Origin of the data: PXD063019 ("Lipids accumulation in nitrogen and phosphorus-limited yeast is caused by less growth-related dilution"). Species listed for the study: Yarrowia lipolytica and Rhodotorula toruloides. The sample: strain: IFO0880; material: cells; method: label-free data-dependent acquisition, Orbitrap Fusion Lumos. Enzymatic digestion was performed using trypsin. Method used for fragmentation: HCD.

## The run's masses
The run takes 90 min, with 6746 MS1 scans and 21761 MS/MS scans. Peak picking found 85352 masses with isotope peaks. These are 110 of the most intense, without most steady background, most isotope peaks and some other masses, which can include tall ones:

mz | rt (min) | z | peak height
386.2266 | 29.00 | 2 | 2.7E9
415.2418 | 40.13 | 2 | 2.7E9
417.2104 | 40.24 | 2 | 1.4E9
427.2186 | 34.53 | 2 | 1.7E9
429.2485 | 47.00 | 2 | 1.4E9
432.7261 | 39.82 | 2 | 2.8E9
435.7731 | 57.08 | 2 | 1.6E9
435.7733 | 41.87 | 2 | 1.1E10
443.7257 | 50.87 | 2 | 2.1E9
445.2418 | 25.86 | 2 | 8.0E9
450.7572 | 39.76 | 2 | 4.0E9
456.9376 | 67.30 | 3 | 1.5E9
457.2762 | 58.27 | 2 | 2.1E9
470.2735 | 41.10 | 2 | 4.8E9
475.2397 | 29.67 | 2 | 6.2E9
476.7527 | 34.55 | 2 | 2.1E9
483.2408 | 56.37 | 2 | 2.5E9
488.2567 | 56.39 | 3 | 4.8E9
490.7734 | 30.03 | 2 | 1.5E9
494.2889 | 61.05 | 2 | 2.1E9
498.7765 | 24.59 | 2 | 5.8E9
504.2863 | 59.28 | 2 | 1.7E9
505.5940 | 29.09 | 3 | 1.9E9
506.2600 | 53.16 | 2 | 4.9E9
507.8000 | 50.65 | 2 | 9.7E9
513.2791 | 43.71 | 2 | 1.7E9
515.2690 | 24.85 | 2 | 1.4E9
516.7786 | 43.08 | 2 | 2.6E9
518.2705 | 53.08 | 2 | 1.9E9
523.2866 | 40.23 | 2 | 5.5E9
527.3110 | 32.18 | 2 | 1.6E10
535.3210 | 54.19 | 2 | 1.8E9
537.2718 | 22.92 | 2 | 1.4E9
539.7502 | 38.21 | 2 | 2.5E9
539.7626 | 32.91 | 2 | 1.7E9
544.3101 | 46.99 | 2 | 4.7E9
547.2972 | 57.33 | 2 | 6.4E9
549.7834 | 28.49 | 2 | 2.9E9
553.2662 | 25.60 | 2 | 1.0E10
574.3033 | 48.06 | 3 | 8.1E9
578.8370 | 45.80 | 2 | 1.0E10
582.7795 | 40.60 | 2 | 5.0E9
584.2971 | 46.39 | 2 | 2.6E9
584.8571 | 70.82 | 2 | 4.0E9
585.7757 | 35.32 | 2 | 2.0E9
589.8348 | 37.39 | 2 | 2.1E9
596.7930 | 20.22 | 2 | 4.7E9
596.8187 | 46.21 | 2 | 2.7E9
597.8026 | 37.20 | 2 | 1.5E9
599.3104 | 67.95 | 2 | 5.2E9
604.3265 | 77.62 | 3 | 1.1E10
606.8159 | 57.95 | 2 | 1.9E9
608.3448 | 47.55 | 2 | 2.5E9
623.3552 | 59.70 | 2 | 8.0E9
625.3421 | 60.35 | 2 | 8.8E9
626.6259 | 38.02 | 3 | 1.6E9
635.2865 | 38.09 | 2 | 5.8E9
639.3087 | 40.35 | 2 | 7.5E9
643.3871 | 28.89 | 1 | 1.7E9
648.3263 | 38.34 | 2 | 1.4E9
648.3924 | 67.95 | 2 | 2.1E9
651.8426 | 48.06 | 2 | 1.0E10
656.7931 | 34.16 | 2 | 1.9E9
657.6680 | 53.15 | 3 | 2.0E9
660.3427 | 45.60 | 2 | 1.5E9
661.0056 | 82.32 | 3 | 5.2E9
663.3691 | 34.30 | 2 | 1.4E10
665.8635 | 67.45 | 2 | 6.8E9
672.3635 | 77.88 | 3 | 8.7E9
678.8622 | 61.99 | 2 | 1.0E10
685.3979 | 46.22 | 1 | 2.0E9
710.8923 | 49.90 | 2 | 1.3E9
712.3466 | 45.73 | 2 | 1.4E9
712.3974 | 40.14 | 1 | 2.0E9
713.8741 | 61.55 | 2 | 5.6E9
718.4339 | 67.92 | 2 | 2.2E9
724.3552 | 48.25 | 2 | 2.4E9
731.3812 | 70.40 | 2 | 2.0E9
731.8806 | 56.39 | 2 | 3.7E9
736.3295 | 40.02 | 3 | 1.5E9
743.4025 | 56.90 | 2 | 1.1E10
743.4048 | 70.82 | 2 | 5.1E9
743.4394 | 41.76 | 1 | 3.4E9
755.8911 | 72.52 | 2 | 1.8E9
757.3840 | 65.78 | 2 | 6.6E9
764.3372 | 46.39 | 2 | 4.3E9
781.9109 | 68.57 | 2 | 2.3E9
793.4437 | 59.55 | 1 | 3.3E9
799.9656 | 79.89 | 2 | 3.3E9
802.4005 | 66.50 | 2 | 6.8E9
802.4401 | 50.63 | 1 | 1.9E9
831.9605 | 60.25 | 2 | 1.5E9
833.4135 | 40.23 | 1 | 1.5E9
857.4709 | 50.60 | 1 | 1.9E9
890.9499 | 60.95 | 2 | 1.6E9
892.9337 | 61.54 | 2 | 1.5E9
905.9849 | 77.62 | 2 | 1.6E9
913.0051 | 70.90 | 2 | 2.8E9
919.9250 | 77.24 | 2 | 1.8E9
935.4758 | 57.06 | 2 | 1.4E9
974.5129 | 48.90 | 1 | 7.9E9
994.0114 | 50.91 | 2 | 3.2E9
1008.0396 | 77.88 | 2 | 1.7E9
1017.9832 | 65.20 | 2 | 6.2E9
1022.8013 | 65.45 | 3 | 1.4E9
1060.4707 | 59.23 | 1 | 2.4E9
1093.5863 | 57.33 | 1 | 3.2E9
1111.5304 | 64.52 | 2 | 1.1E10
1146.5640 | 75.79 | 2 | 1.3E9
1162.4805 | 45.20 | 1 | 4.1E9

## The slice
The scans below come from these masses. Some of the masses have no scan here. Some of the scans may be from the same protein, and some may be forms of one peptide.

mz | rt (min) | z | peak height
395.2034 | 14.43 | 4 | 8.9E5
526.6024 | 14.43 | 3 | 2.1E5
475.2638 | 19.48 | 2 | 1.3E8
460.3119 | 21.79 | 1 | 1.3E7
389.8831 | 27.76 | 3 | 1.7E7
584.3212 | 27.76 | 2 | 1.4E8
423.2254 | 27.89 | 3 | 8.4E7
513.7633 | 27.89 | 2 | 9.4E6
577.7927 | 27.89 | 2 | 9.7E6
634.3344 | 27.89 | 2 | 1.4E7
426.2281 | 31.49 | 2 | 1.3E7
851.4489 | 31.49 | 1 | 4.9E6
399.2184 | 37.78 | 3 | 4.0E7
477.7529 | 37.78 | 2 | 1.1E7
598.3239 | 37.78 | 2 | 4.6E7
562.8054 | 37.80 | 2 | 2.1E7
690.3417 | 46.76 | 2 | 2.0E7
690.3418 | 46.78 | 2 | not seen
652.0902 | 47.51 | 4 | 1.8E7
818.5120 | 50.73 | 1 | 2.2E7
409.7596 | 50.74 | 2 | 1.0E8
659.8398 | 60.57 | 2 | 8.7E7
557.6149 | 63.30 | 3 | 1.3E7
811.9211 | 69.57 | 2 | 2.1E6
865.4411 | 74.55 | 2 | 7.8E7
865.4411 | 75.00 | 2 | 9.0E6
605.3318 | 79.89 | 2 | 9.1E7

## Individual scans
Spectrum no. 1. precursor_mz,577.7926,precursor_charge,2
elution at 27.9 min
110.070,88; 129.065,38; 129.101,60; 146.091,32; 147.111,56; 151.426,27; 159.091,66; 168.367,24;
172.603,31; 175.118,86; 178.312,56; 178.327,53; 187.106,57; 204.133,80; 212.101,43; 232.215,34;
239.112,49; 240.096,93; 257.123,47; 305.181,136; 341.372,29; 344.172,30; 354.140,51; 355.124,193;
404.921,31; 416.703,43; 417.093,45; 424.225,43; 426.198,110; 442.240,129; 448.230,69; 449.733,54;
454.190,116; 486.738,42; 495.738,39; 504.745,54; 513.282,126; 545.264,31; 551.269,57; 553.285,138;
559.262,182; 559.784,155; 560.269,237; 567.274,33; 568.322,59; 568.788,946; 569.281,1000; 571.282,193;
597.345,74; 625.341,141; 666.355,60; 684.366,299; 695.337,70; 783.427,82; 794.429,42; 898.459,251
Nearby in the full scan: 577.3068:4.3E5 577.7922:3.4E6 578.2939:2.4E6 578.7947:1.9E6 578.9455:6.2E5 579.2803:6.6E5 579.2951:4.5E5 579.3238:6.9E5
Assignments: 147.111 = y1+ +K; 204.133 = y2+ +G; 305.181 = y3+ +T; 442.240 = y4+ +H; 571.282 = y5+ +E; 684.366 = y6+ +L; 783.427 = y7+ +V; 898.459 = y8+ +D; 449.733 = y8++; 257.123 = b2+ +QQ; 504.745 = b9++; 129.101 = y1-H2O+; 187.106 = y2-NH3+; 424.225 = y4-H2O+; 666.355 = y6-H2O+; 239.112 = b2-H2O+; 240.096 = b2-NH3+; 354.140 = b3-H2O+; 355.124 = b3-NH3+; 454.190 = b4-NH3+; 567.274 = b5-NH3+; 695.337 = b6-H2O+; 416.703 = b7-H2O++; 495.738 = b9-H2O++; 568.788 = precursor-H2O++; 569.281 = precursor-NH3++; 110.070 = immonium H
Candidate: QQDVLEHTGK
Confidence: 99%

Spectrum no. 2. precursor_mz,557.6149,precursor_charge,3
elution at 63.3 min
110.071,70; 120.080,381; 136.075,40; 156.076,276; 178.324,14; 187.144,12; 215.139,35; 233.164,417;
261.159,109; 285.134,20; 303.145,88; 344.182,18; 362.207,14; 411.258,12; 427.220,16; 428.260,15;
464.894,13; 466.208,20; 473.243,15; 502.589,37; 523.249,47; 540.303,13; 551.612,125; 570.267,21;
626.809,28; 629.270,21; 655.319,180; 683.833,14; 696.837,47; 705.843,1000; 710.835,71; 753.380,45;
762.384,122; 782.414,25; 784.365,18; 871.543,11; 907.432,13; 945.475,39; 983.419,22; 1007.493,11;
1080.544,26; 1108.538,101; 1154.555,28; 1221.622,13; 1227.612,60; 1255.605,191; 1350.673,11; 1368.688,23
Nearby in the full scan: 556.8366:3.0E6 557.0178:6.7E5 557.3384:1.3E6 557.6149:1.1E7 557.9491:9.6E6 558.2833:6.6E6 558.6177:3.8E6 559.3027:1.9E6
Assignments: 156.076 = y1+ +H; 303.145 = y2+ +F; 466.208 = y3+ +Y; 629.270 = y4+ +Y; 983.419 = y7+ +PQE; 570.267 = y8++ +R; 626.809 = y9++ +I; 655.319 = y10++ +G; 705.843 = y11++ +T; 762.384 = y12++ +L; 261.159 = b2+ +FL; 362.207 = b3+ +T; 1368.688 = b11+; 285.134 = y2-H2O+; 696.837 = y11-H2O++; 753.380 = y12-H2O++; 1350.673 = b11-H2O+; 233.164 = a2+; 551.612 = precursor-H2O+++; 187.144 = internal LT-CO; 215.139 = internal LT; 428.260 = internal TGIR; 110.071 = immonium H; 120.080 = immonium F; 136.075 = immonium Y
Candidate: FLTGIRPQEYYFH
Confidence: 99%

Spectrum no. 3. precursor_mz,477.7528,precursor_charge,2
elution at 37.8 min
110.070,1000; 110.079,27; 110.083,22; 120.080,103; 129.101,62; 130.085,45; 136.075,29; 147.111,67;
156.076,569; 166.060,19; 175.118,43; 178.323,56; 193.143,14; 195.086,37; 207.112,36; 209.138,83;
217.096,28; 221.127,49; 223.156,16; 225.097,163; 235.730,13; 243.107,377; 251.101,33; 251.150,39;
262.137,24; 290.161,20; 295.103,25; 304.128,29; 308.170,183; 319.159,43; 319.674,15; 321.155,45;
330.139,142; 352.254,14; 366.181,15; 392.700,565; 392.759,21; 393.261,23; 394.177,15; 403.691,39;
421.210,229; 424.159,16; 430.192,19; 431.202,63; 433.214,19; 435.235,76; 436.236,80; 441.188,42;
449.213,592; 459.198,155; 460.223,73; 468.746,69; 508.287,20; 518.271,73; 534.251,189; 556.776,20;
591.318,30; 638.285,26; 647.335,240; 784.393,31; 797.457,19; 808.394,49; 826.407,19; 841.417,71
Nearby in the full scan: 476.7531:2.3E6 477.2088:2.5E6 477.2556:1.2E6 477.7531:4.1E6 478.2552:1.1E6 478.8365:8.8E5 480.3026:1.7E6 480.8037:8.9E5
Assignments: 147.111 = y1+ +K; 262.137 = y2+ +D; 319.159 = y3+ +G; 534.251 = y5+ +SQ; 647.335 = y6+ +L; 784.393 = y7+ +H; 392.700 = y7++; 841.417 = y8+ +G; 421.210 = y8++; 308.170 = b3+ +LGH; 508.287 = b5+ +LS; 808.394 = b8+ +QGD; 129.101 = y1-H2O+; 130.085 = y1-NH3+; 430.192 = y4-NH3+; 290.161 = b3-H2O+; 468.746 = precursor-H2O++; 195.086 = internal GH; 223.156 = internal HL-CO; 251.150 = internal HL; 110.070 = immonium H
Candidate: LGHLSQGDK
Confidence: 99%

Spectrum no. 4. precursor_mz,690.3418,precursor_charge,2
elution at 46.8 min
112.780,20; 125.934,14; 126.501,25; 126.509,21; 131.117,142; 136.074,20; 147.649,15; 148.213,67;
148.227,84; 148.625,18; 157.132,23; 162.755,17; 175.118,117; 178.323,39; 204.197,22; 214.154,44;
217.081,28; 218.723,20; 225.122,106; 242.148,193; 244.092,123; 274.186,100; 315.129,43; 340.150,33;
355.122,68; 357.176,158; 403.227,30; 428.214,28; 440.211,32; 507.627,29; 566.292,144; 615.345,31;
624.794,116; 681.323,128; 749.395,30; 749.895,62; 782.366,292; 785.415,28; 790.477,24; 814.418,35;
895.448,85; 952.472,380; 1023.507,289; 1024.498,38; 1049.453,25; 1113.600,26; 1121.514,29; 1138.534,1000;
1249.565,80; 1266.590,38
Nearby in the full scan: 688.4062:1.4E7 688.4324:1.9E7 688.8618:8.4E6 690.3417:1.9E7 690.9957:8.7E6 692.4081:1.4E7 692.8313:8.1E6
Assignments: 175.118 = y1+ +R; 274.186 = y2+ +V; 403.227 = y3+ +E; 566.292 = y4+ +Y; 681.323 = y5+ +D; 782.366 = y6+ +T; 895.448 = y7+ +L; 952.472 = y8+ +G; 1023.507 = y9+ +A; 1138.534 = y10+ +D; 1266.590 = y11+ +Q; 242.148 = b2+ +IQ; 357.176 = b3+ +D; 428.214 = b4+ +A; 1121.514 = y10-NH3+; 1249.565 = y11-NH3+; 624.794 = y11-H2O++; 225.122 = b2-NH3+; 340.150 = b3-NH3+; 214.154 = a2+; 217.081 = internal TD; 244.092 = internal QD; 315.129 = internal QDA; 136.074 = immonium Y
Candidate: IQDAGLTDYEVR
Confidence: 99%

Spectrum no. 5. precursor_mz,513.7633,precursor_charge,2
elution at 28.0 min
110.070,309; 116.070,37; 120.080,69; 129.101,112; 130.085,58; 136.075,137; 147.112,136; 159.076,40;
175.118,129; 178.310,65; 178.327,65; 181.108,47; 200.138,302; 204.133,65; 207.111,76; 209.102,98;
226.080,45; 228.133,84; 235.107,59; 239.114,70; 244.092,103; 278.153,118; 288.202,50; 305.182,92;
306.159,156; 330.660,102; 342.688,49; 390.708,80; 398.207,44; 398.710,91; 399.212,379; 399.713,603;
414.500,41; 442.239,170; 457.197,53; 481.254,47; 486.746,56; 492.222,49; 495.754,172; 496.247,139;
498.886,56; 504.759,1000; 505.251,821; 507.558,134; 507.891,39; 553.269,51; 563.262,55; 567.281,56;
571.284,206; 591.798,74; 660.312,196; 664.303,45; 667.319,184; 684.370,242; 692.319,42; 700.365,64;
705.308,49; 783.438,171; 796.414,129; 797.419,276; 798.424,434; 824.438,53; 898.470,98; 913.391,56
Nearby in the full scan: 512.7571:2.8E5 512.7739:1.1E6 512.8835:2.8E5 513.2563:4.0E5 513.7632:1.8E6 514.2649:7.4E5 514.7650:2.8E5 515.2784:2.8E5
Against scan 1, the neutral mass is about 128.06 Da lighter. The two peak together, so the shorter may have broken off the longer in the ion source. Recurring here: scan 1's y1+, y2+, y3+, y4+, y5+, y6+, y7+ and y8+.
Assignments: 147.112 = y1+ +K; 204.133 = y2+ +G; 305.182 = y3+ +T; 442.239 = y4+ +H; 571.284 = y5+ +E; 684.370 = y6+ +L; 342.688 = y6++; 783.438 = y7+ +V; 898.470 = y8+ +D; 244.092 = b2+ +QD; 129.101 = y1-H2O+; 130.085 = y1-NH3+; 553.269 = y5-H2O+; 226.080 = b2-H2O+; 567.281 = b5-H2O+; 705.308 = b6-NH3+; 504.759 = precursor-H2O++; 505.251 = precursor-NH3++; 159.076 = internal TG; 239.114 = internal HT; 110.070 = immonium H
Candidate: QDVLEHTGK
Confidence: 99%

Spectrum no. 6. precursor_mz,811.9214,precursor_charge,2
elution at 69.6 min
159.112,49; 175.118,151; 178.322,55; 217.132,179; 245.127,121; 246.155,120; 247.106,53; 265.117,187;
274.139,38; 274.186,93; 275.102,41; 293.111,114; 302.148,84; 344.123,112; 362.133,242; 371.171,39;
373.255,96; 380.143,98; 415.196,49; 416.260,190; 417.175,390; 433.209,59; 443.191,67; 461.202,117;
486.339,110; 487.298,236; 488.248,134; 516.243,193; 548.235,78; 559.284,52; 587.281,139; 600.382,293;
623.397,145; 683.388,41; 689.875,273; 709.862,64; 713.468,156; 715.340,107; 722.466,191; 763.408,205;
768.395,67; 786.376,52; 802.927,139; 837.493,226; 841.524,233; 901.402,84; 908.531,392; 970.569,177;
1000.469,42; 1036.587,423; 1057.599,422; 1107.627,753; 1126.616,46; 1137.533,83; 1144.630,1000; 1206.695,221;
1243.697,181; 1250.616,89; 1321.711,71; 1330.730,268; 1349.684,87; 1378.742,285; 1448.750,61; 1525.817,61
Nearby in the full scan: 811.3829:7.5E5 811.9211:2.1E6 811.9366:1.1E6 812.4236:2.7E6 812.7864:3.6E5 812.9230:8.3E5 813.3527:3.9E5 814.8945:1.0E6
Assignments: 175.118 = y1+ +R; 246.155 = y2+ +A; 416.260 = y4+ +GI; 487.298 = y5+ +A; 600.382 = y6+ +L; 713.468 = y7+ +I; 841.524 = y8+ +Q; 970.569 = y9+ +E; 1057.599 = y10+ +S; 1144.630 = y11+ +S; 1243.697 = y12+ +V; 1330.730 = y13+ +S; 293.111 = b2+ +EY; 380.143 = b3+ +S; 1126.616 = y11-H2O+; 275.102 = b2-H2O+; 362.133 = b3-H2O+; 461.202 = b4-H2O+; 548.235 = b5-H2O+; 265.117 = a2+; 274.139 = internal SVS
Candidate: EYSVSSEQILAGIAR
Confidence: 99%

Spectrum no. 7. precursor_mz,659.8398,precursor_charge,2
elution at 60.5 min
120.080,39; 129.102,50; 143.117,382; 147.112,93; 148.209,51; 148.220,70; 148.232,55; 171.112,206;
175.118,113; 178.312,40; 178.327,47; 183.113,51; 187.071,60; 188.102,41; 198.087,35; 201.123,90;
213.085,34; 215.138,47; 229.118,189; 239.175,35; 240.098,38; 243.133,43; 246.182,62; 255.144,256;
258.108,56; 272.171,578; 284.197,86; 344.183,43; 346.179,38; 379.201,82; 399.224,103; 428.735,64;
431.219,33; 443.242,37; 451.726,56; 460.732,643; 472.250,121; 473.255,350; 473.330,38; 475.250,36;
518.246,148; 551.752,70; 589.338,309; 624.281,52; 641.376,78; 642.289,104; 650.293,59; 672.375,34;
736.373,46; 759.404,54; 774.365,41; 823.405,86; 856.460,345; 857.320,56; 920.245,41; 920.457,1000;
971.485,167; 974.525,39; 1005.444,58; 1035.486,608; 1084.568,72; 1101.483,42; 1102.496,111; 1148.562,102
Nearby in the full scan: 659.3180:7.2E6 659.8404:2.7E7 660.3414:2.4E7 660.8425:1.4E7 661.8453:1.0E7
Assignments: 147.112 = y1+ +K; 379.201 = y3+ +TM; 589.338 = y5+ +PI; 736.373 = y6+ +M(+15.99); 823.405 = y7+ +S; 920.457 = y8+ +P; 460.732 = y8++; 1035.486 = y9+ +D; 518.246 = y9++; 1148.562 = y10+ +I; 171.112 = b2+ +GL; 284.197 = b3+ +I; 399.224 = b4+ +D; 129.102 = y1-H2O+; 672.375 = y6-CH4SO+; 759.404 = y7-CH4SO+; 856.460 = y8-CH4SO+; 428.735 = y8-CH4SO++; 451.726 = y8-H2O++; 971.485 = y9-CH4SO+; 1084.568 = y10-CH4SO+; 143.117 = a2+; 201.123 = internal ID-CO; 213.085 = internal DP; 215.138 = internal IT; 229.118 = internal ID; 346.179 = internal ITM
Candidate: GLIDPSM(+15.99)PITMK
Confidence: 99%

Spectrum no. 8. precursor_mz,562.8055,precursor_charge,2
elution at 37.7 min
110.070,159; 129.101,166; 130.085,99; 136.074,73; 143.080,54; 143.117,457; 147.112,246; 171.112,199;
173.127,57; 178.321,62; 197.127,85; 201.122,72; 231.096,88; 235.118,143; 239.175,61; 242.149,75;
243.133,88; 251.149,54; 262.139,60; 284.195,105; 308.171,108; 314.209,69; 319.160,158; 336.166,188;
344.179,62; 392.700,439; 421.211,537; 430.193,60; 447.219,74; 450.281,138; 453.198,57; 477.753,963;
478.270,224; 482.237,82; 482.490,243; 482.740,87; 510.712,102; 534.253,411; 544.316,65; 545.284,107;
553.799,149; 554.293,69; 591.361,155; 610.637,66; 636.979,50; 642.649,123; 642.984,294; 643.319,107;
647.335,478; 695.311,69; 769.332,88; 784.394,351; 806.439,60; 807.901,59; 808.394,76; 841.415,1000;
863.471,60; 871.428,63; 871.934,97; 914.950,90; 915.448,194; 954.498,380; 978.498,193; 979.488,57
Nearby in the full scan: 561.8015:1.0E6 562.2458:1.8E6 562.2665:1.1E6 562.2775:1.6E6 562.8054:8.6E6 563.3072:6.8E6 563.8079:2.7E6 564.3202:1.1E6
Relative to scan 3, the neutral mass is about 170.11 Da heavier. The two peak together, so the shorter may have broken off the longer in the ion source. Recurring here: scan 3's y2+, y3+, y5+, y6+, y7+, y7++, y8+ and y8++. Moved by the same mass: scan 3's b8+ to 978.498 (b10+ here).
Assignments: 147.112 = y1+ +K; 262.139 = y2+ +D; 319.160 = y3+ +G; 447.219 = y4+ +Q; 534.253 = y5+ +S; 647.335 = y6+ +L; 784.394 = y7+ +H; 392.700 = y7++; 841.415 = y8+ +G; 421.211 = y8++; 954.498 = y9+ +L; 477.753 = y9++; 171.112 = b2+ +GL; 284.195 = b3+ +L; 591.361 = b6+ +GHL; 863.471 = b9+ +SQG; 978.498 = b10+ +D; 129.101 = y1-H2O+; 130.085 = y1-NH3+; 430.193 = y4-NH3+; 143.117 = a2+; 553.799 = precursor-H2O++; 554.293 = precursor-NH3++; 173.127 = internal LS-CO; 201.122 = internal LS; 251.149 = internal HL; 308.171 = internal LGH; 110.070 = immonium H
Candidate: GLLGHLSQGDK
Confidence: 99%

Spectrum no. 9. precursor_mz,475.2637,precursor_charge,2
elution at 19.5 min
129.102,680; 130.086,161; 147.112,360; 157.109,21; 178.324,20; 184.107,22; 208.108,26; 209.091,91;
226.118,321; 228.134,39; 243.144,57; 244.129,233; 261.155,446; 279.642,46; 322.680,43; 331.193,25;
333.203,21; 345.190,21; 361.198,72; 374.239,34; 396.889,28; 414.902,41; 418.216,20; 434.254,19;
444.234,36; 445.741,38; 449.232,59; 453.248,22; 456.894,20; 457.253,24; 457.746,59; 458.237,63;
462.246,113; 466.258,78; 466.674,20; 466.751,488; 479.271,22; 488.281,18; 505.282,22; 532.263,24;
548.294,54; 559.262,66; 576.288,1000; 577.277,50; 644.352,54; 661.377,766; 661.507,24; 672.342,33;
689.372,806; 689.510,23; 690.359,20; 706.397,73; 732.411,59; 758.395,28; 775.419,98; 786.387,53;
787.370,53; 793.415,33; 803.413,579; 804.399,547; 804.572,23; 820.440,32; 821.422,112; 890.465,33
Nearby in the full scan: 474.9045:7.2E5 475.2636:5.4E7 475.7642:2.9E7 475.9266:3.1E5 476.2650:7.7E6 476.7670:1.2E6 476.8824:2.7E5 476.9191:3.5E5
Assignments: 147.112 = y1+ +K; 261.155 = y2+ +N; 374.239 = y3+ +I; 488.281 = y4+ +N; 793.415 = y7+ +GFT; 361.198 = b3+ +RGF; 462.246 = b4+ +T; 576.288 = b5+ +N; 689.372 = b6+ +I; 345.190 = b6++; 803.413 = b7+ +N; 129.102 = y1-H2O+; 130.086 = y1-NH3+; 243.144 = y2-H2O+; 244.129 = y2-NH3+; 444.234 = b4-H2O+; 559.262 = b5-NH3+; 279.642 = b5-H2O++; 672.342 = b6-NH3+; 786.387 = b7-NH3+; 333.203 = a3+; 434.254 = a4+; 548.294 = a5+; 661.377 = a6+; 775.419 = a7+; 466.258 = precursor-H2O++; 466.751 = precursor-NH3++; 228.134 = internal NI
Candidate: RGFTNINK
Confidence: 99%

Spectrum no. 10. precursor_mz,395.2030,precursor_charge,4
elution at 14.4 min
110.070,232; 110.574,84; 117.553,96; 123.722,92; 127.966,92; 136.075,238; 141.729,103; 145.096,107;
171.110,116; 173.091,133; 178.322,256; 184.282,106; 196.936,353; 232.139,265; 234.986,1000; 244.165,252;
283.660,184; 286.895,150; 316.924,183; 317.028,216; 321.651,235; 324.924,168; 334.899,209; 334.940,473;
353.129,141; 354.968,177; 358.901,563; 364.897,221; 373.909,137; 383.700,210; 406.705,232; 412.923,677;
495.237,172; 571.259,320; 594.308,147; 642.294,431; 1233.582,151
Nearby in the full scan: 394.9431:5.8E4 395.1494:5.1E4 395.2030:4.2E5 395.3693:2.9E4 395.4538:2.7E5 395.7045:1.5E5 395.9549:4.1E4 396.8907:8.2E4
Assignments: 232.139 = y2+ +GR; 571.259 = y5+ +SHD; 642.294 = y6+ +A; 321.651 = y6++; 406.705 = y8++ +AV; 495.237 = b5+; 594.308 = b6+ +V; 383.700 = b8++ +TA; 110.070 = immonium H
Candidate: GHRGSVTAAVASHDGR
Confidence: 90%

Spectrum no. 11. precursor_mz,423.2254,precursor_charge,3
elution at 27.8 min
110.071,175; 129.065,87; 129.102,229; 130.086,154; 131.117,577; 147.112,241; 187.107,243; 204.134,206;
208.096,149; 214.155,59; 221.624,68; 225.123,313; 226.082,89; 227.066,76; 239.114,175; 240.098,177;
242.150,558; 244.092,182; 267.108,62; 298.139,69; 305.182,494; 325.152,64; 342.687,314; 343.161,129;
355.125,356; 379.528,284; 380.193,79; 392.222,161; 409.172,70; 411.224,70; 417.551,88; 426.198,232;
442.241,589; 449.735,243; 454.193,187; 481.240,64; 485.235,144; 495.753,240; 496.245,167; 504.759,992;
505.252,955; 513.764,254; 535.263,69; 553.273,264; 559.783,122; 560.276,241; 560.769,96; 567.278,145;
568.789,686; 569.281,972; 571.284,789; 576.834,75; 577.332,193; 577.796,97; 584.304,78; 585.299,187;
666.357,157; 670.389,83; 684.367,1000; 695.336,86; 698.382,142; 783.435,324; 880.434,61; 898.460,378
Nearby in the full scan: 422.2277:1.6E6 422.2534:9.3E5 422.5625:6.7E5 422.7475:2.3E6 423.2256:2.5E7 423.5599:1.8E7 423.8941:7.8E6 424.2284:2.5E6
Compared with scan 1, the neutral mass is about 113.08 Da heavier. The two peak together, so the shorter may have broken off the longer in the ion source. The peaks in common include scan 1's y2+, y3+, y4+, y5+, y6+, y7+, y8+ and y8++.
Assignments: 147.112 = y1+ +K; 204.134 = y2+ +G; 305.182 = y3+ +T; 442.241 = y4+ +H; 221.624 = y4++; 571.284 = y5+ +E; 684.367 = y6+ +L; 342.687 = y6++; 783.435 = y7+ +V; 392.222 = y7++; 898.460 = y8+ +D; 449.735 = y8++; 513.764 = y9++ +Q; 577.796 = y10++ +Q; 242.150 = b2+ +LQ; 485.235 = b4+ +QD; 584.304 = b5+ +V; 129.102 = y1-H2O+; 130.086 = y1-NH3+; 187.107 = y2-NH3+; 553.273 = y5-H2O+; 666.357 = y6-H2O+; 504.759 = y9-H2O++; 505.252 = y9-NH3++; 568.789 = y10-H2O++; 569.281 = y10-NH3++; 225.123 = b2-NH3+; 567.278 = b5-NH3+; 214.155 = a2+; 417.551 = precursor-NH3+++; 239.114 = internal HT; 244.092 = internal QD; 267.108 = internal EH; 343.161 = internal QDV; 380.193 = internal LEH; 481.240 = internal LEHT; 110.071 = immonium H
Candidate: LQQDVLEHTGK
Confidence: 99%

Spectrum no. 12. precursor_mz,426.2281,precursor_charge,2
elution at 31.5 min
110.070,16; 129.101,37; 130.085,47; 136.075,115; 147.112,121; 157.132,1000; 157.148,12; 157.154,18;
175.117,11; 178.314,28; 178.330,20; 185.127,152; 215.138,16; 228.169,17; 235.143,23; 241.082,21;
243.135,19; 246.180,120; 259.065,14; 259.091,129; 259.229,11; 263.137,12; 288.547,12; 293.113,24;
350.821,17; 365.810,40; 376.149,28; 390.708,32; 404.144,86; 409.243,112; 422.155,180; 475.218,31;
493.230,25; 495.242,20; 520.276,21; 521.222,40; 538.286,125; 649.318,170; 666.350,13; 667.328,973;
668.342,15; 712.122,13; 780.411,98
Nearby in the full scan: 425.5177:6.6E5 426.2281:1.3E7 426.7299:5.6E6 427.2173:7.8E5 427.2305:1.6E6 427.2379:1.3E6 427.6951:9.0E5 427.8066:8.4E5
Assignments: 147.112 = y1+ +K; 246.180 = y2+ +V; 409.243 = y3+ +Y; 538.286 = y4+ +E; 667.328 = y5+ +E; 780.411 = y6+ +I; 390.708 = y6++; 185.127 = b2+ +AI; 129.101 = y1-H2O+; 130.085 = y1-NH3+; 228.169 = y2-H2O+; 520.276 = y4-H2O+; 649.318 = y5-H2O+; 157.132 = a2+; 215.138 = internal IE-CO; 235.143 = internal YV-CO; 241.082 = internal EE-H2O; 243.135 = internal IE; 259.091 = internal EE; 263.137 = internal YV; 293.113 = internal EY; 404.144 = internal EEY-H2O; 422.155 = internal EEY; 521.222 = internal EEYV; 136.075 = immonium Y
Candidate: AIEEYVK
Confidence: 99%

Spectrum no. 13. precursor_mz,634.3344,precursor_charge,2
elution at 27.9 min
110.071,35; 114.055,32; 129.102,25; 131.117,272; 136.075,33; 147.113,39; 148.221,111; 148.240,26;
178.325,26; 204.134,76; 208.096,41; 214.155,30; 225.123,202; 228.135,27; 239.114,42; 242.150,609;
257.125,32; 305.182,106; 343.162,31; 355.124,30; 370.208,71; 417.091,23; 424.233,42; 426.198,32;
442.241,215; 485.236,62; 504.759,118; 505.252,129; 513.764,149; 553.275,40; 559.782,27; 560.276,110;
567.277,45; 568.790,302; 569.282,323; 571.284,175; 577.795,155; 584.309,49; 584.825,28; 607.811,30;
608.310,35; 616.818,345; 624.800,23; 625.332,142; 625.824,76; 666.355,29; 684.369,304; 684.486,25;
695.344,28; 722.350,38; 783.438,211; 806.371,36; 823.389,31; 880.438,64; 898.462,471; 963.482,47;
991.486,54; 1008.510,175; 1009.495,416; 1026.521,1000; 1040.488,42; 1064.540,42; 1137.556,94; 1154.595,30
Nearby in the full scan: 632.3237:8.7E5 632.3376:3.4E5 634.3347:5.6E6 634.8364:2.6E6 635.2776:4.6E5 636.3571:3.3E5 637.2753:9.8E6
Same neutral mass as scan 11, at another charge and at about the same time. The peaks in common include scan 11's y3+, y4+, y5+, y6+, y7+, y8+, y9++ and y10++.
Assignments: 147.113 = y1+ +K; 204.134 = y2+ +G; 305.182 = y3+ +T; 442.241 = y4+ +H; 571.284 = y5+ +E; 684.369 = y6+ +L; 783.438 = y7+ +V; 898.462 = y8+ +D; 1026.521 = y9+ +Q; 513.764 = y9++; 577.795 = y10++ +Q; 242.150 = b2+ +LQ; 370.208 = b3+ +Q; 485.236 = b4+ +D; 584.309 = b5+ +V; 963.482 = b8+ +LEH; 1064.540 = b9+ +T; 129.102 = y1-H2O+; 424.233 = y4-H2O+; 553.275 = y5-H2O+; 666.355 = y6-H2O+; 1008.510 = y9-H2O+; 1009.495 = y9-NH3+; 504.759 = y9-H2O++; 505.252 = y9-NH3++; 1137.556 = y10-NH3+; 568.790 = y10-H2O++; 569.282 = y10-NH3++; 225.123 = b2-NH3+; 567.277 = b5-NH3+; 214.155 = a2+; 625.332 = precursor-H2O++; 625.824 = precursor-NH3++; 239.114 = internal HT; 257.125 = internal QQ; 343.162 = internal QDV; 110.071 = immonium H
Candidate: LQQDVLEHTGK
Confidence: 99%

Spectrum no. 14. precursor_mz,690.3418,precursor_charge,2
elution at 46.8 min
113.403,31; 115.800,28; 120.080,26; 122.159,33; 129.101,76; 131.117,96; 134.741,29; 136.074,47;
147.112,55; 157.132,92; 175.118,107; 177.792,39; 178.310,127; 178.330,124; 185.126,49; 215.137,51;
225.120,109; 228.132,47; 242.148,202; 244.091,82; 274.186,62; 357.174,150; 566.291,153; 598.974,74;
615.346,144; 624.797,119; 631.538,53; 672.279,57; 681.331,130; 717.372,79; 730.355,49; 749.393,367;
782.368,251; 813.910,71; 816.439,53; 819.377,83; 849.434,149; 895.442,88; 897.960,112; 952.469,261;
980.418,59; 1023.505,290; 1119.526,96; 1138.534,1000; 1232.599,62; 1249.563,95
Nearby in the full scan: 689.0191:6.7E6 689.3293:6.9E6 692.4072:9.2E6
Same precursor as scan 4 and at about the same time. Recurring here: scan 4's y1+, y2+, y4+, y6+, y7+, y8+, y9+ and y10+.
Assignments: 175.118 = y1+ +R; 274.186 = y2+ +V; 566.291 = y4+ +YE; 782.368 = y6+ +TD; 895.442 = y7+ +L; 952.469 = y8+ +G; 1023.505 = y9+ +A; 1138.534 = y10+ +D; 242.148 = b2+ +IQ; 357.174 = b3+ +D; 1249.563 = y11-NH3+; 624.797 = y11-H2O++; 225.120 = b2-NH3+; 215.137 = internal LT; 244.091 = internal QD; 136.074 = immonium Y
Candidate: IQDAGLTDYEVR
Confidence: 99%

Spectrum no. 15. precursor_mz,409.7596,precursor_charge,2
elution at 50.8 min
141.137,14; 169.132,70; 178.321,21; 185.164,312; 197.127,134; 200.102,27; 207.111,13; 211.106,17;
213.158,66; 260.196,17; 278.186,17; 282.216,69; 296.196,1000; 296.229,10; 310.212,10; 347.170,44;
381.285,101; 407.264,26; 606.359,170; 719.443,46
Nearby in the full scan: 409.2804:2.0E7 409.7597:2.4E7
Assignments: 260.196 = y2+ +LK; 407.264 = y3+ +F; 606.359 = y5+ +AQ; 719.443 = y6+ +I; 213.158 = b2+ +VI; 185.164 = a2+; 347.170 = internal AQF
Candidate: VIAQFLK
Confidence: 98%

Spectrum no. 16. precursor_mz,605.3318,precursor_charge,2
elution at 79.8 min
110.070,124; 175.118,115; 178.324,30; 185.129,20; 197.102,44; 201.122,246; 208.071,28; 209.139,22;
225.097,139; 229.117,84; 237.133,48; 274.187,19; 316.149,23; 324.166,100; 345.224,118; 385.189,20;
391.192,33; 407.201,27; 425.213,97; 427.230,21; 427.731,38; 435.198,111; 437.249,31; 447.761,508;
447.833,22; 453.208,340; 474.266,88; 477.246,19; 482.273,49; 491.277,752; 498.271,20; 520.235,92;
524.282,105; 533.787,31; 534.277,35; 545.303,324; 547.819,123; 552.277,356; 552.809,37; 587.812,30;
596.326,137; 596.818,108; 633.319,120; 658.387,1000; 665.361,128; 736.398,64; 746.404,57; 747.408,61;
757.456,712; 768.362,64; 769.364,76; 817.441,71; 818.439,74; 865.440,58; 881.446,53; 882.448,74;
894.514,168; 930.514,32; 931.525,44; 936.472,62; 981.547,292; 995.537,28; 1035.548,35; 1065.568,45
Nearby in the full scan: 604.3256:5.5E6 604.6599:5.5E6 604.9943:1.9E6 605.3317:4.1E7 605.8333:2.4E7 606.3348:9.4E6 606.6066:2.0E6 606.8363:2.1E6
Assignments: none made
Candidate: not identified
Several fragments fit a peptide of similar m/z: GPVRENDILALLESER (3+), giving 175.118 = y1+; 391.192 = y3+; 520.235 = y4+; 633.319 = y5+; 746.404 = y6+; 768.362 = b7+; 817.441 = y7+; 881.446 = b8+; 1065.568 = b10+

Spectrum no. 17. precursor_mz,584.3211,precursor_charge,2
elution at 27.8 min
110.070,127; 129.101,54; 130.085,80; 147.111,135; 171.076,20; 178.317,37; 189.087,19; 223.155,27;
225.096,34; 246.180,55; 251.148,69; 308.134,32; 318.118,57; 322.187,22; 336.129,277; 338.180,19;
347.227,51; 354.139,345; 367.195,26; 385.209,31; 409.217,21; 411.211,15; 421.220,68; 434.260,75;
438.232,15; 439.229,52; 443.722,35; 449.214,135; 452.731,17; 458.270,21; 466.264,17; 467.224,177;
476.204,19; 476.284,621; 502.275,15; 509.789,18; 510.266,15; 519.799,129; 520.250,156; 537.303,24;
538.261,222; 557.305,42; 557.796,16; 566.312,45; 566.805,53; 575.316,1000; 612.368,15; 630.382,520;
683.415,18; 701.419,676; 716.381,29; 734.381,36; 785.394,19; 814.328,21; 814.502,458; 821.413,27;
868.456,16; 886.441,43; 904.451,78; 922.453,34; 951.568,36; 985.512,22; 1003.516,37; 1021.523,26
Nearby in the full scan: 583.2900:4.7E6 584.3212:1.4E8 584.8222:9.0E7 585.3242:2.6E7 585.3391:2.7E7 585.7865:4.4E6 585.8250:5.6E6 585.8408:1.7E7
Assignments: 147.111 = y1+ +K; 246.180 = y2+ +V; 347.227 = y3+ +T; 434.260 = y4+ +S; 630.382 = y6+ +PV; 701.419 = y7+ +A; 814.502 = y8+ +L; 951.568 = y9+ +H; 476.284 = y9++; 519.799 = y10++ +S; 354.139 = b3+ +ESH; 467.224 = b4+ +L; 538.261 = b5+ +A; 734.381 = b7+ +PV; 821.413 = b8+ +S; 411.211 = b8++; 922.453 = b9+ +T; 1021.523 = b10+ +V; 129.101 = y1-H2O+; 130.085 = y1-NH3+; 612.368 = y6-H2O+; 336.129 = b3-H2O+; 449.214 = b4-H2O+; 520.250 = b5-H2O+; 904.451 = b9-H2O+; 452.731 = b9-H2O++; 1003.516 = b10-H2O+; 189.087 = a2+; 439.229 = a4+; 510.266 = a5+; 575.316 = precursor-H2O++; 223.155 = internal HL-CO; 225.096 = internal SH; 251.148 = internal HL; 322.187 = internal HLA; 338.180 = internal SHL; 385.209 = internal PVST; 409.217 = internal SHLA; 110.070 = immonium H
Candidate: ESHLAPVSTVK
Confidence: 99%

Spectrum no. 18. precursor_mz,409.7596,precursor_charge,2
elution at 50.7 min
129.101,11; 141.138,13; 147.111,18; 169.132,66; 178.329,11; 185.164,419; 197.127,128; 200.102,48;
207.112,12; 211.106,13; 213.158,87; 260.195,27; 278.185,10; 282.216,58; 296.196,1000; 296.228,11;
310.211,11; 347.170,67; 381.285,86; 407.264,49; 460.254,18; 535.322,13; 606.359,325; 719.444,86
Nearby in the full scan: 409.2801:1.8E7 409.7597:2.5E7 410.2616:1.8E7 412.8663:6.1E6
Same precursor as scan 15 and at about the same time. Recurring here: that scan's b2+, y2+, y3+, y5+ and y6+.
Assignments: 147.111 = y1+ +K; 260.195 = y2+ +L; 407.264 = y3+ +F; 535.322 = y4+ +Q; 606.359 = y5+ +A; 719.444 = y6+ +I; 213.158 = b2+ +VI; 129.101 = y1-H2O+; 185.164 = a2+; 347.170 = internal AQF; 460.254 = internal IAQF
Candidate: VIAQFLK
Confidence: 99%

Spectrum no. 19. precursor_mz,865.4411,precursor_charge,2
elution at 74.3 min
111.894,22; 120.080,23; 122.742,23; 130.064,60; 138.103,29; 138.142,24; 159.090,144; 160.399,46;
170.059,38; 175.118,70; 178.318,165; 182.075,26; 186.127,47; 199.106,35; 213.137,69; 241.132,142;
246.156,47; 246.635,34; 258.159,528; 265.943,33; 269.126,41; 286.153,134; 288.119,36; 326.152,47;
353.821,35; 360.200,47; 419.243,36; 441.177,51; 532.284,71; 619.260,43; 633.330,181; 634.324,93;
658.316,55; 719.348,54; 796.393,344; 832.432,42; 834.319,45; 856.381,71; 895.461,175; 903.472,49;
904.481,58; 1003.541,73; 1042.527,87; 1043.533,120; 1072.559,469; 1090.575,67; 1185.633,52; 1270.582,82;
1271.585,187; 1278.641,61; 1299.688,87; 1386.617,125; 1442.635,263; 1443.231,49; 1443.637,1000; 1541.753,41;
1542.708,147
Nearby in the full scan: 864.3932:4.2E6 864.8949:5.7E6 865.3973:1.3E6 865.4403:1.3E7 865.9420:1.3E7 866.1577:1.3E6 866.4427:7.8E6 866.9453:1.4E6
Assignments: 175.118 = y1+ +R; 246.156 = y2+ +A; 634.324 = y6+; 1072.559 = y10+; 1185.633 = y11+ +L; 1299.688 = y12+ +N; 199.106 = b2+ +TP; 658.316 = b6+
Candidate: TPTMNLPIVESVSDAR
Confidence: 90%
Likely also present: WVGDC(+125.05)FVYTTAANR (2+), giving 286.153 = b2+; 360.200 = y3+; 532.284 = y5+; 633.330 = y6+; 796.393 = y7+; 895.461 = y8+; 1042.527 = y9+; 1270.582 = y10+; 1442.635 = y12+

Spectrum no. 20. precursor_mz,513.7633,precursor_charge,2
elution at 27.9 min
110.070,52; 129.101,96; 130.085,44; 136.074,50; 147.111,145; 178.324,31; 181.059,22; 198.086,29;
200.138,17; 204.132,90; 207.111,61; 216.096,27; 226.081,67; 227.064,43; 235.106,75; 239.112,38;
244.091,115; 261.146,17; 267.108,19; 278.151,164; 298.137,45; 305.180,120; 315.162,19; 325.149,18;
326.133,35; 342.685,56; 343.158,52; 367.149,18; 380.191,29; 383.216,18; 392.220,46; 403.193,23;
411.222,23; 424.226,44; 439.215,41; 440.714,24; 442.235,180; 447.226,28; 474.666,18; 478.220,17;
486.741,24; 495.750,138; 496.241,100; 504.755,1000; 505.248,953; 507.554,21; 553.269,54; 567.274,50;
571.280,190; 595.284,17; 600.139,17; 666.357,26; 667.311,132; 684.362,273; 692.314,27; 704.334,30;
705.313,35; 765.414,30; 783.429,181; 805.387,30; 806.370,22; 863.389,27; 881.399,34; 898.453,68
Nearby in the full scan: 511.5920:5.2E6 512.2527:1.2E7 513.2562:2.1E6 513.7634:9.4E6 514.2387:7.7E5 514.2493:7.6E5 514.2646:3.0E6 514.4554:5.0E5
The same precursor as scan 5 and at about the same time. The peaks in common include scan 5's y2+, y3+, y4+, y5+, y6+, y6++, y7+ and y8+.
Assignments: 147.111 = y1+ +K; 204.132 = y2+ +G; 305.180 = y3+ +T; 442.235 = y4+ +H; 571.280 = y5+ +E; 684.362 = y6+ +L; 342.685 = y6++; 783.429 = y7+ +V; 392.220 = y7++; 898.453 = y8+ +D; 244.091 = b2+ +QD; 343.158 = b3+ +V; 440.714 = b8++; 129.101 = y1-H2O+; 130.085 = y1-NH3+; 424.226 = y4-H2O+; 553.269 = y5-H2O+; 666.357 = y6-H2O+; 765.414 = y7-H2O+; 383.216 = y7-H2O++; 226.081 = b2-H2O+; 227.064 = b2-NH3+; 325.149 = b3-H2O+; 326.133 = b3-NH3+; 439.215 = b4-NH3+; 567.274 = b5-H2O+; 704.334 = b6-H2O+; 705.313 = b6-NH3+; 805.387 = b7-H2O+; 806.370 = b7-NH3+; 403.193 = b7-H2O++; 863.389 = b8-NH3+; 216.096 = a2+; 315.162 = a3+; 504.755 = precursor-H2O++; 505.248 = precursor-NH3++; 239.112 = internal HT; 267.108 = internal EH; 380.191 = internal LEH; 110.070 = immonium H
Candidate: QDVLEHTGK
Confidence: 99%

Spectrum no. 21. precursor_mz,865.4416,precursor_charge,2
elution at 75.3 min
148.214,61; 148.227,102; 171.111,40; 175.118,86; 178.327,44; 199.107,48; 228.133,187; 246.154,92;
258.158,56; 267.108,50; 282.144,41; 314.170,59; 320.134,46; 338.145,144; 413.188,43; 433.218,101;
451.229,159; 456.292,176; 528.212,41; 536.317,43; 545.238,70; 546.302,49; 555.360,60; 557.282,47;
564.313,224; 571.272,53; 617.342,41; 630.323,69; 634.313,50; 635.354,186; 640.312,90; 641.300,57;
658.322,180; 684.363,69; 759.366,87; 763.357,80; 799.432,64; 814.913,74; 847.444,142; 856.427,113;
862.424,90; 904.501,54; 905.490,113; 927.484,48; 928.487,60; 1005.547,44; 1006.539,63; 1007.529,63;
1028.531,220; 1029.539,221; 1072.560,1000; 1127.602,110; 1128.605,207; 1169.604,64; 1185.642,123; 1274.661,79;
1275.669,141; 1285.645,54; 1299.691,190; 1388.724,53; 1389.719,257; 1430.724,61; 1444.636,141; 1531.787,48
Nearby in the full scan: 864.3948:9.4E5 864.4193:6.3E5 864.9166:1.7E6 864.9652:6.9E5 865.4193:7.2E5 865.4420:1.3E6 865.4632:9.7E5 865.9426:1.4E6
Same precursor as scan 19. Shared peaks include that scan's b2+, b6+, y1+, y2+, y6+, y10+, y11+ and y12+.
Assignments: 175.118 = y1+ +R; 246.154 = y2+ +A; 634.313 = y6+; 763.357 = y7+ +E; 862.424 = y8+ +V; 1072.560 = y10+ +PI; 1185.642 = y11+ +L; 1299.691 = y12+ +N; 1430.724 = y13+ +M; 1531.787 = y14+ +T; 814.913 = y15++ +P; 199.107 = b2+ +TP; 545.238 = b5+ +TMN; 658.322 = b6+ +L; 282.144 = b3-H2O+; 413.188 = b4-H2O+; 528.212 = b5-NH3+; 640.312 = b6-H2O+; 641.300 = b6-NH3+; 171.111 = a2+; 630.323 = a6+; 856.427 = precursor-H2O++
Candidate: TPTMNLPIVESVSDAR
Confidence: 99%

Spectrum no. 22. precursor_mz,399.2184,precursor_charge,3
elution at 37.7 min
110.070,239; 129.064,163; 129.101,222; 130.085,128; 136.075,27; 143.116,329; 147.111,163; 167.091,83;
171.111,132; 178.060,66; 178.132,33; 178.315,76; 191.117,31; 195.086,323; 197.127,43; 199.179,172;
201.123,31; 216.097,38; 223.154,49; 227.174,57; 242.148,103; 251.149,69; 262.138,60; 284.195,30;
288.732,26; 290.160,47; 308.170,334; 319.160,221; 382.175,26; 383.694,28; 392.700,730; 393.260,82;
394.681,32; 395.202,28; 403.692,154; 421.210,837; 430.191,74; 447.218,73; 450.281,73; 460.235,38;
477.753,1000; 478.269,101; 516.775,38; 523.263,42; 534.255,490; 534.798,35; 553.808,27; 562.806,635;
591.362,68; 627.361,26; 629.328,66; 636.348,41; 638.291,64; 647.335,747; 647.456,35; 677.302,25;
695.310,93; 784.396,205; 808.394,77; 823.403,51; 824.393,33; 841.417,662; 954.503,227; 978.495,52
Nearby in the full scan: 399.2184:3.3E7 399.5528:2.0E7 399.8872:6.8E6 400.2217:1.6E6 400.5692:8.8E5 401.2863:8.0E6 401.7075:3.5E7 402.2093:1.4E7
Relative to scan 8, this peptide measures about 71.04 Da heavier. The two peak together, so the shorter may have broken off the longer in the ion source. The peaks in common include that scan's y5+, y6+, y7+, y7++, y8+, y8++, y9+ and y9++. Shifted by that mass: that scan's b2+ to 242.148 (b3+ here).
Assignments: 147.111 = y1+ +K; 262.138 = y2+ +D; 319.160 = y3+ +G; 447.218 = y4+ +Q; 534.255 = y5+ +S; 647.335 = y6+ +L; 784.396 = y7+ +H; 392.700 = y7++; 841.417 = y8+ +G; 421.210 = y8++; 954.503 = y9+ +L; 477.753 = y9++; 562.806 = y11++ +GL; 129.064 = b2+ +AG; 242.148 = b3+ +L; 129.101 = y1-H2O+; 130.085 = y1-NH3+; 430.191 = y4-NH3+; 629.328 = y6-H2O+; 383.694 = y7-H2O++; 823.403 = y8-H2O+; 824.393 = y8-NH3+; 553.808 = y11-H2O++; 143.116 = internal GL-CO; 167.091 = internal GH-CO; 171.111 = internal GL; 195.086 = internal GH; 199.179 = internal LL-CO; 201.123 = internal LS; 216.097 = internal SQ; 223.154 = internal HL-CO; 227.174 = internal LL; 251.149 = internal HL; 284.195 = internal GLL; 308.170 = internal LGH; 395.202 = internal GHLS; 110.070 = immonium H
Candidate: AGLLGHLSQGDK
Confidence: 99%

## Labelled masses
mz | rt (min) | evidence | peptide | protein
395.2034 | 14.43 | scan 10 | GHRGSVTAAVASHDGR | BY PROTMAP: gi|814543081|emb|CEQ39458.1| SPOSA6832_00967 [Sporidiobolus salmonicolor] (A0A0K3CCY6)
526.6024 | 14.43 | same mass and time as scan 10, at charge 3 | GHRGSVTAAVASHDGR | BY PROTMAP: gi|814543081|emb|CEQ39458.1| SPOSA6832_00967 [Sporidiobolus salmonicolor] (A0A0K3CCY6)
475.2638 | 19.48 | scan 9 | RGFTNINK | RHTO0S03e08526g1_1 (A0A061ALC0)
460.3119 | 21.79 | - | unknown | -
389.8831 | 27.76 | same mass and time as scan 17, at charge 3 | ESHLAPVSTVK | BY PROTMAP: gi|814543081|emb|CEQ39458.1| SPOSA6832_00967 [Sporidiobolus salmonicolor] (A0A0K3CCY6)
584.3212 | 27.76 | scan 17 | ESHLAPVSTVK | BY PROTMAP: gi|814543081|emb|CEQ39458.1| SPOSA6832_00967 [Sporidiobolus salmonicolor] (A0A0K3CCY6)
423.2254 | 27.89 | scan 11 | LQQDVLEHTGK | BY PROTMAP: gi|814543081|emb|CEQ39458.1| SPOSA6832_00967 [Sporidiobolus salmonicolor] (A0A0K3CCY6)
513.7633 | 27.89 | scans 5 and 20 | QDVLEHTGK | BY PROTMAP: gi|814543081|emb|CEQ39458.1| SPOSA6832_00967 [Sporidiobolus salmonicolor] (A0A0K3CCY6)
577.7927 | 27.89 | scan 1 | QQDVLEHTGK | BY PROTMAP: gi|814543081|emb|CEQ39458.1| SPOSA6832_00967 [Sporidiobolus salmonicolor] (A0A0K3CCY6)
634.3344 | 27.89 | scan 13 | LQQDVLEHTGK | BY PROTMAP: gi|814543081|emb|CEQ39458.1| SPOSA6832_00967 [Sporidiobolus salmonicolor] (A0A0K3CCY6)
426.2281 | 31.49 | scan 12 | AIEEYVK | DNA-directed RNA polymerase subunit (A0A2T0AIQ4)
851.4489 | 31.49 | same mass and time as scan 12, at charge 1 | AIEEYVK | DNA-directed RNA polymerase subunit (A0A2T0AIQ4)
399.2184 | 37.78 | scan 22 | AGLLGHLSQGDK | Ribosomal RNA-processing protein 40 (A0A0K3C933)
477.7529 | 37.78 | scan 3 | LGHLSQGDK | Ribosomal RNA-processing protein 40 (A0A0K3C933)
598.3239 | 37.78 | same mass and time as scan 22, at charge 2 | AGLLGHLSQGDK | Ribosomal RNA-processing protein 40 (A0A0K3C933)
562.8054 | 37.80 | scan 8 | GLLGHLSQGDK | Ribosomal RNA-processing protein 40 (A0A0K3C933)
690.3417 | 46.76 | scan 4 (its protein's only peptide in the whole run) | IQDAGLTDYEVR | Pre-mRNA-splicing factor ISY1 (A0A511KIN0) (rests on one peptide)
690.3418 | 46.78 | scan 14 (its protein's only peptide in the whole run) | IQDAGLTDYEVR | Pre-mRNA-splicing factor ISY1 (A0A511KIN0) (rests on one peptide)
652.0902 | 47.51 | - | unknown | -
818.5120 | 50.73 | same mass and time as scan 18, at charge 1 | VIAQFLK | DNA-directed RNA polymerase subunit (A0A2T0AIQ4)
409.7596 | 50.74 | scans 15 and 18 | VIAQFLK | DNA-directed RNA polymerase subunit (A0A2T0AIQ4)
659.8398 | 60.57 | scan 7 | GLIDPSM(+15.99)PITMK | RHTO0S03e08526g1_1 (A0A061ALC0)
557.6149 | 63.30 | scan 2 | FLTGIRPQEYYFH | DNA-directed RNA polymerase subunit (A0A2T0AIQ4)
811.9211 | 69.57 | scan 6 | EYSVSSEQILAGIAR | DNA-directed RNA polymerase subunit (A0A2T0AIQ4)
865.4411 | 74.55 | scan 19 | TPTMNLPIVESVSDAR | DNA-directed RNA polymerase subunit (A0A2T0AIQ4)
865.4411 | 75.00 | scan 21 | TPTMNLPIVESVSDAR | DNA-directed RNA polymerase subunit (A0A2T0AIQ4)
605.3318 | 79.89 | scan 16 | unknown | -

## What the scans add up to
- Scans 1, 5, 10, 11, 13, 17 and 20: 5 peptides of BY PROTMAP: gi|814543081|emb|CEQ39458.1| SPOSA6832_00967 [Sporidiobolus salmonicolor] (FGENESH: predicted gene_6.392, A0A0K3CCY6). These scans cover residues 148-158, 183-198 and 559-569 of its 613 residues.
- Scans 2, 6, 12, 15, 18, 19 and 21: 5 peptides of DNA-directed RNA polymerase subunit (AAT19DRAFT_8942, A0A2T0AIQ4). These scans cover residues 227-233, 1078-1090, 1225-1231, 1333-1348 and 1404-1418 of its 1782 residues.
- Scans 3, 8 and 22: 3 peptides of Ribosomal RNA-processing protein 40 (FGENESH: predicted gene_2.30, A0A0K3C933). These scans cover residues 52-63 of its 1494 residues.
- Scans 7 and 9: 2 peptides of RHTO0S03e08526g1_1 (RHTO0S_03e08526g, A0A061ALC0). These scans cover residues 130-137 and 155-166 of its 310 residues.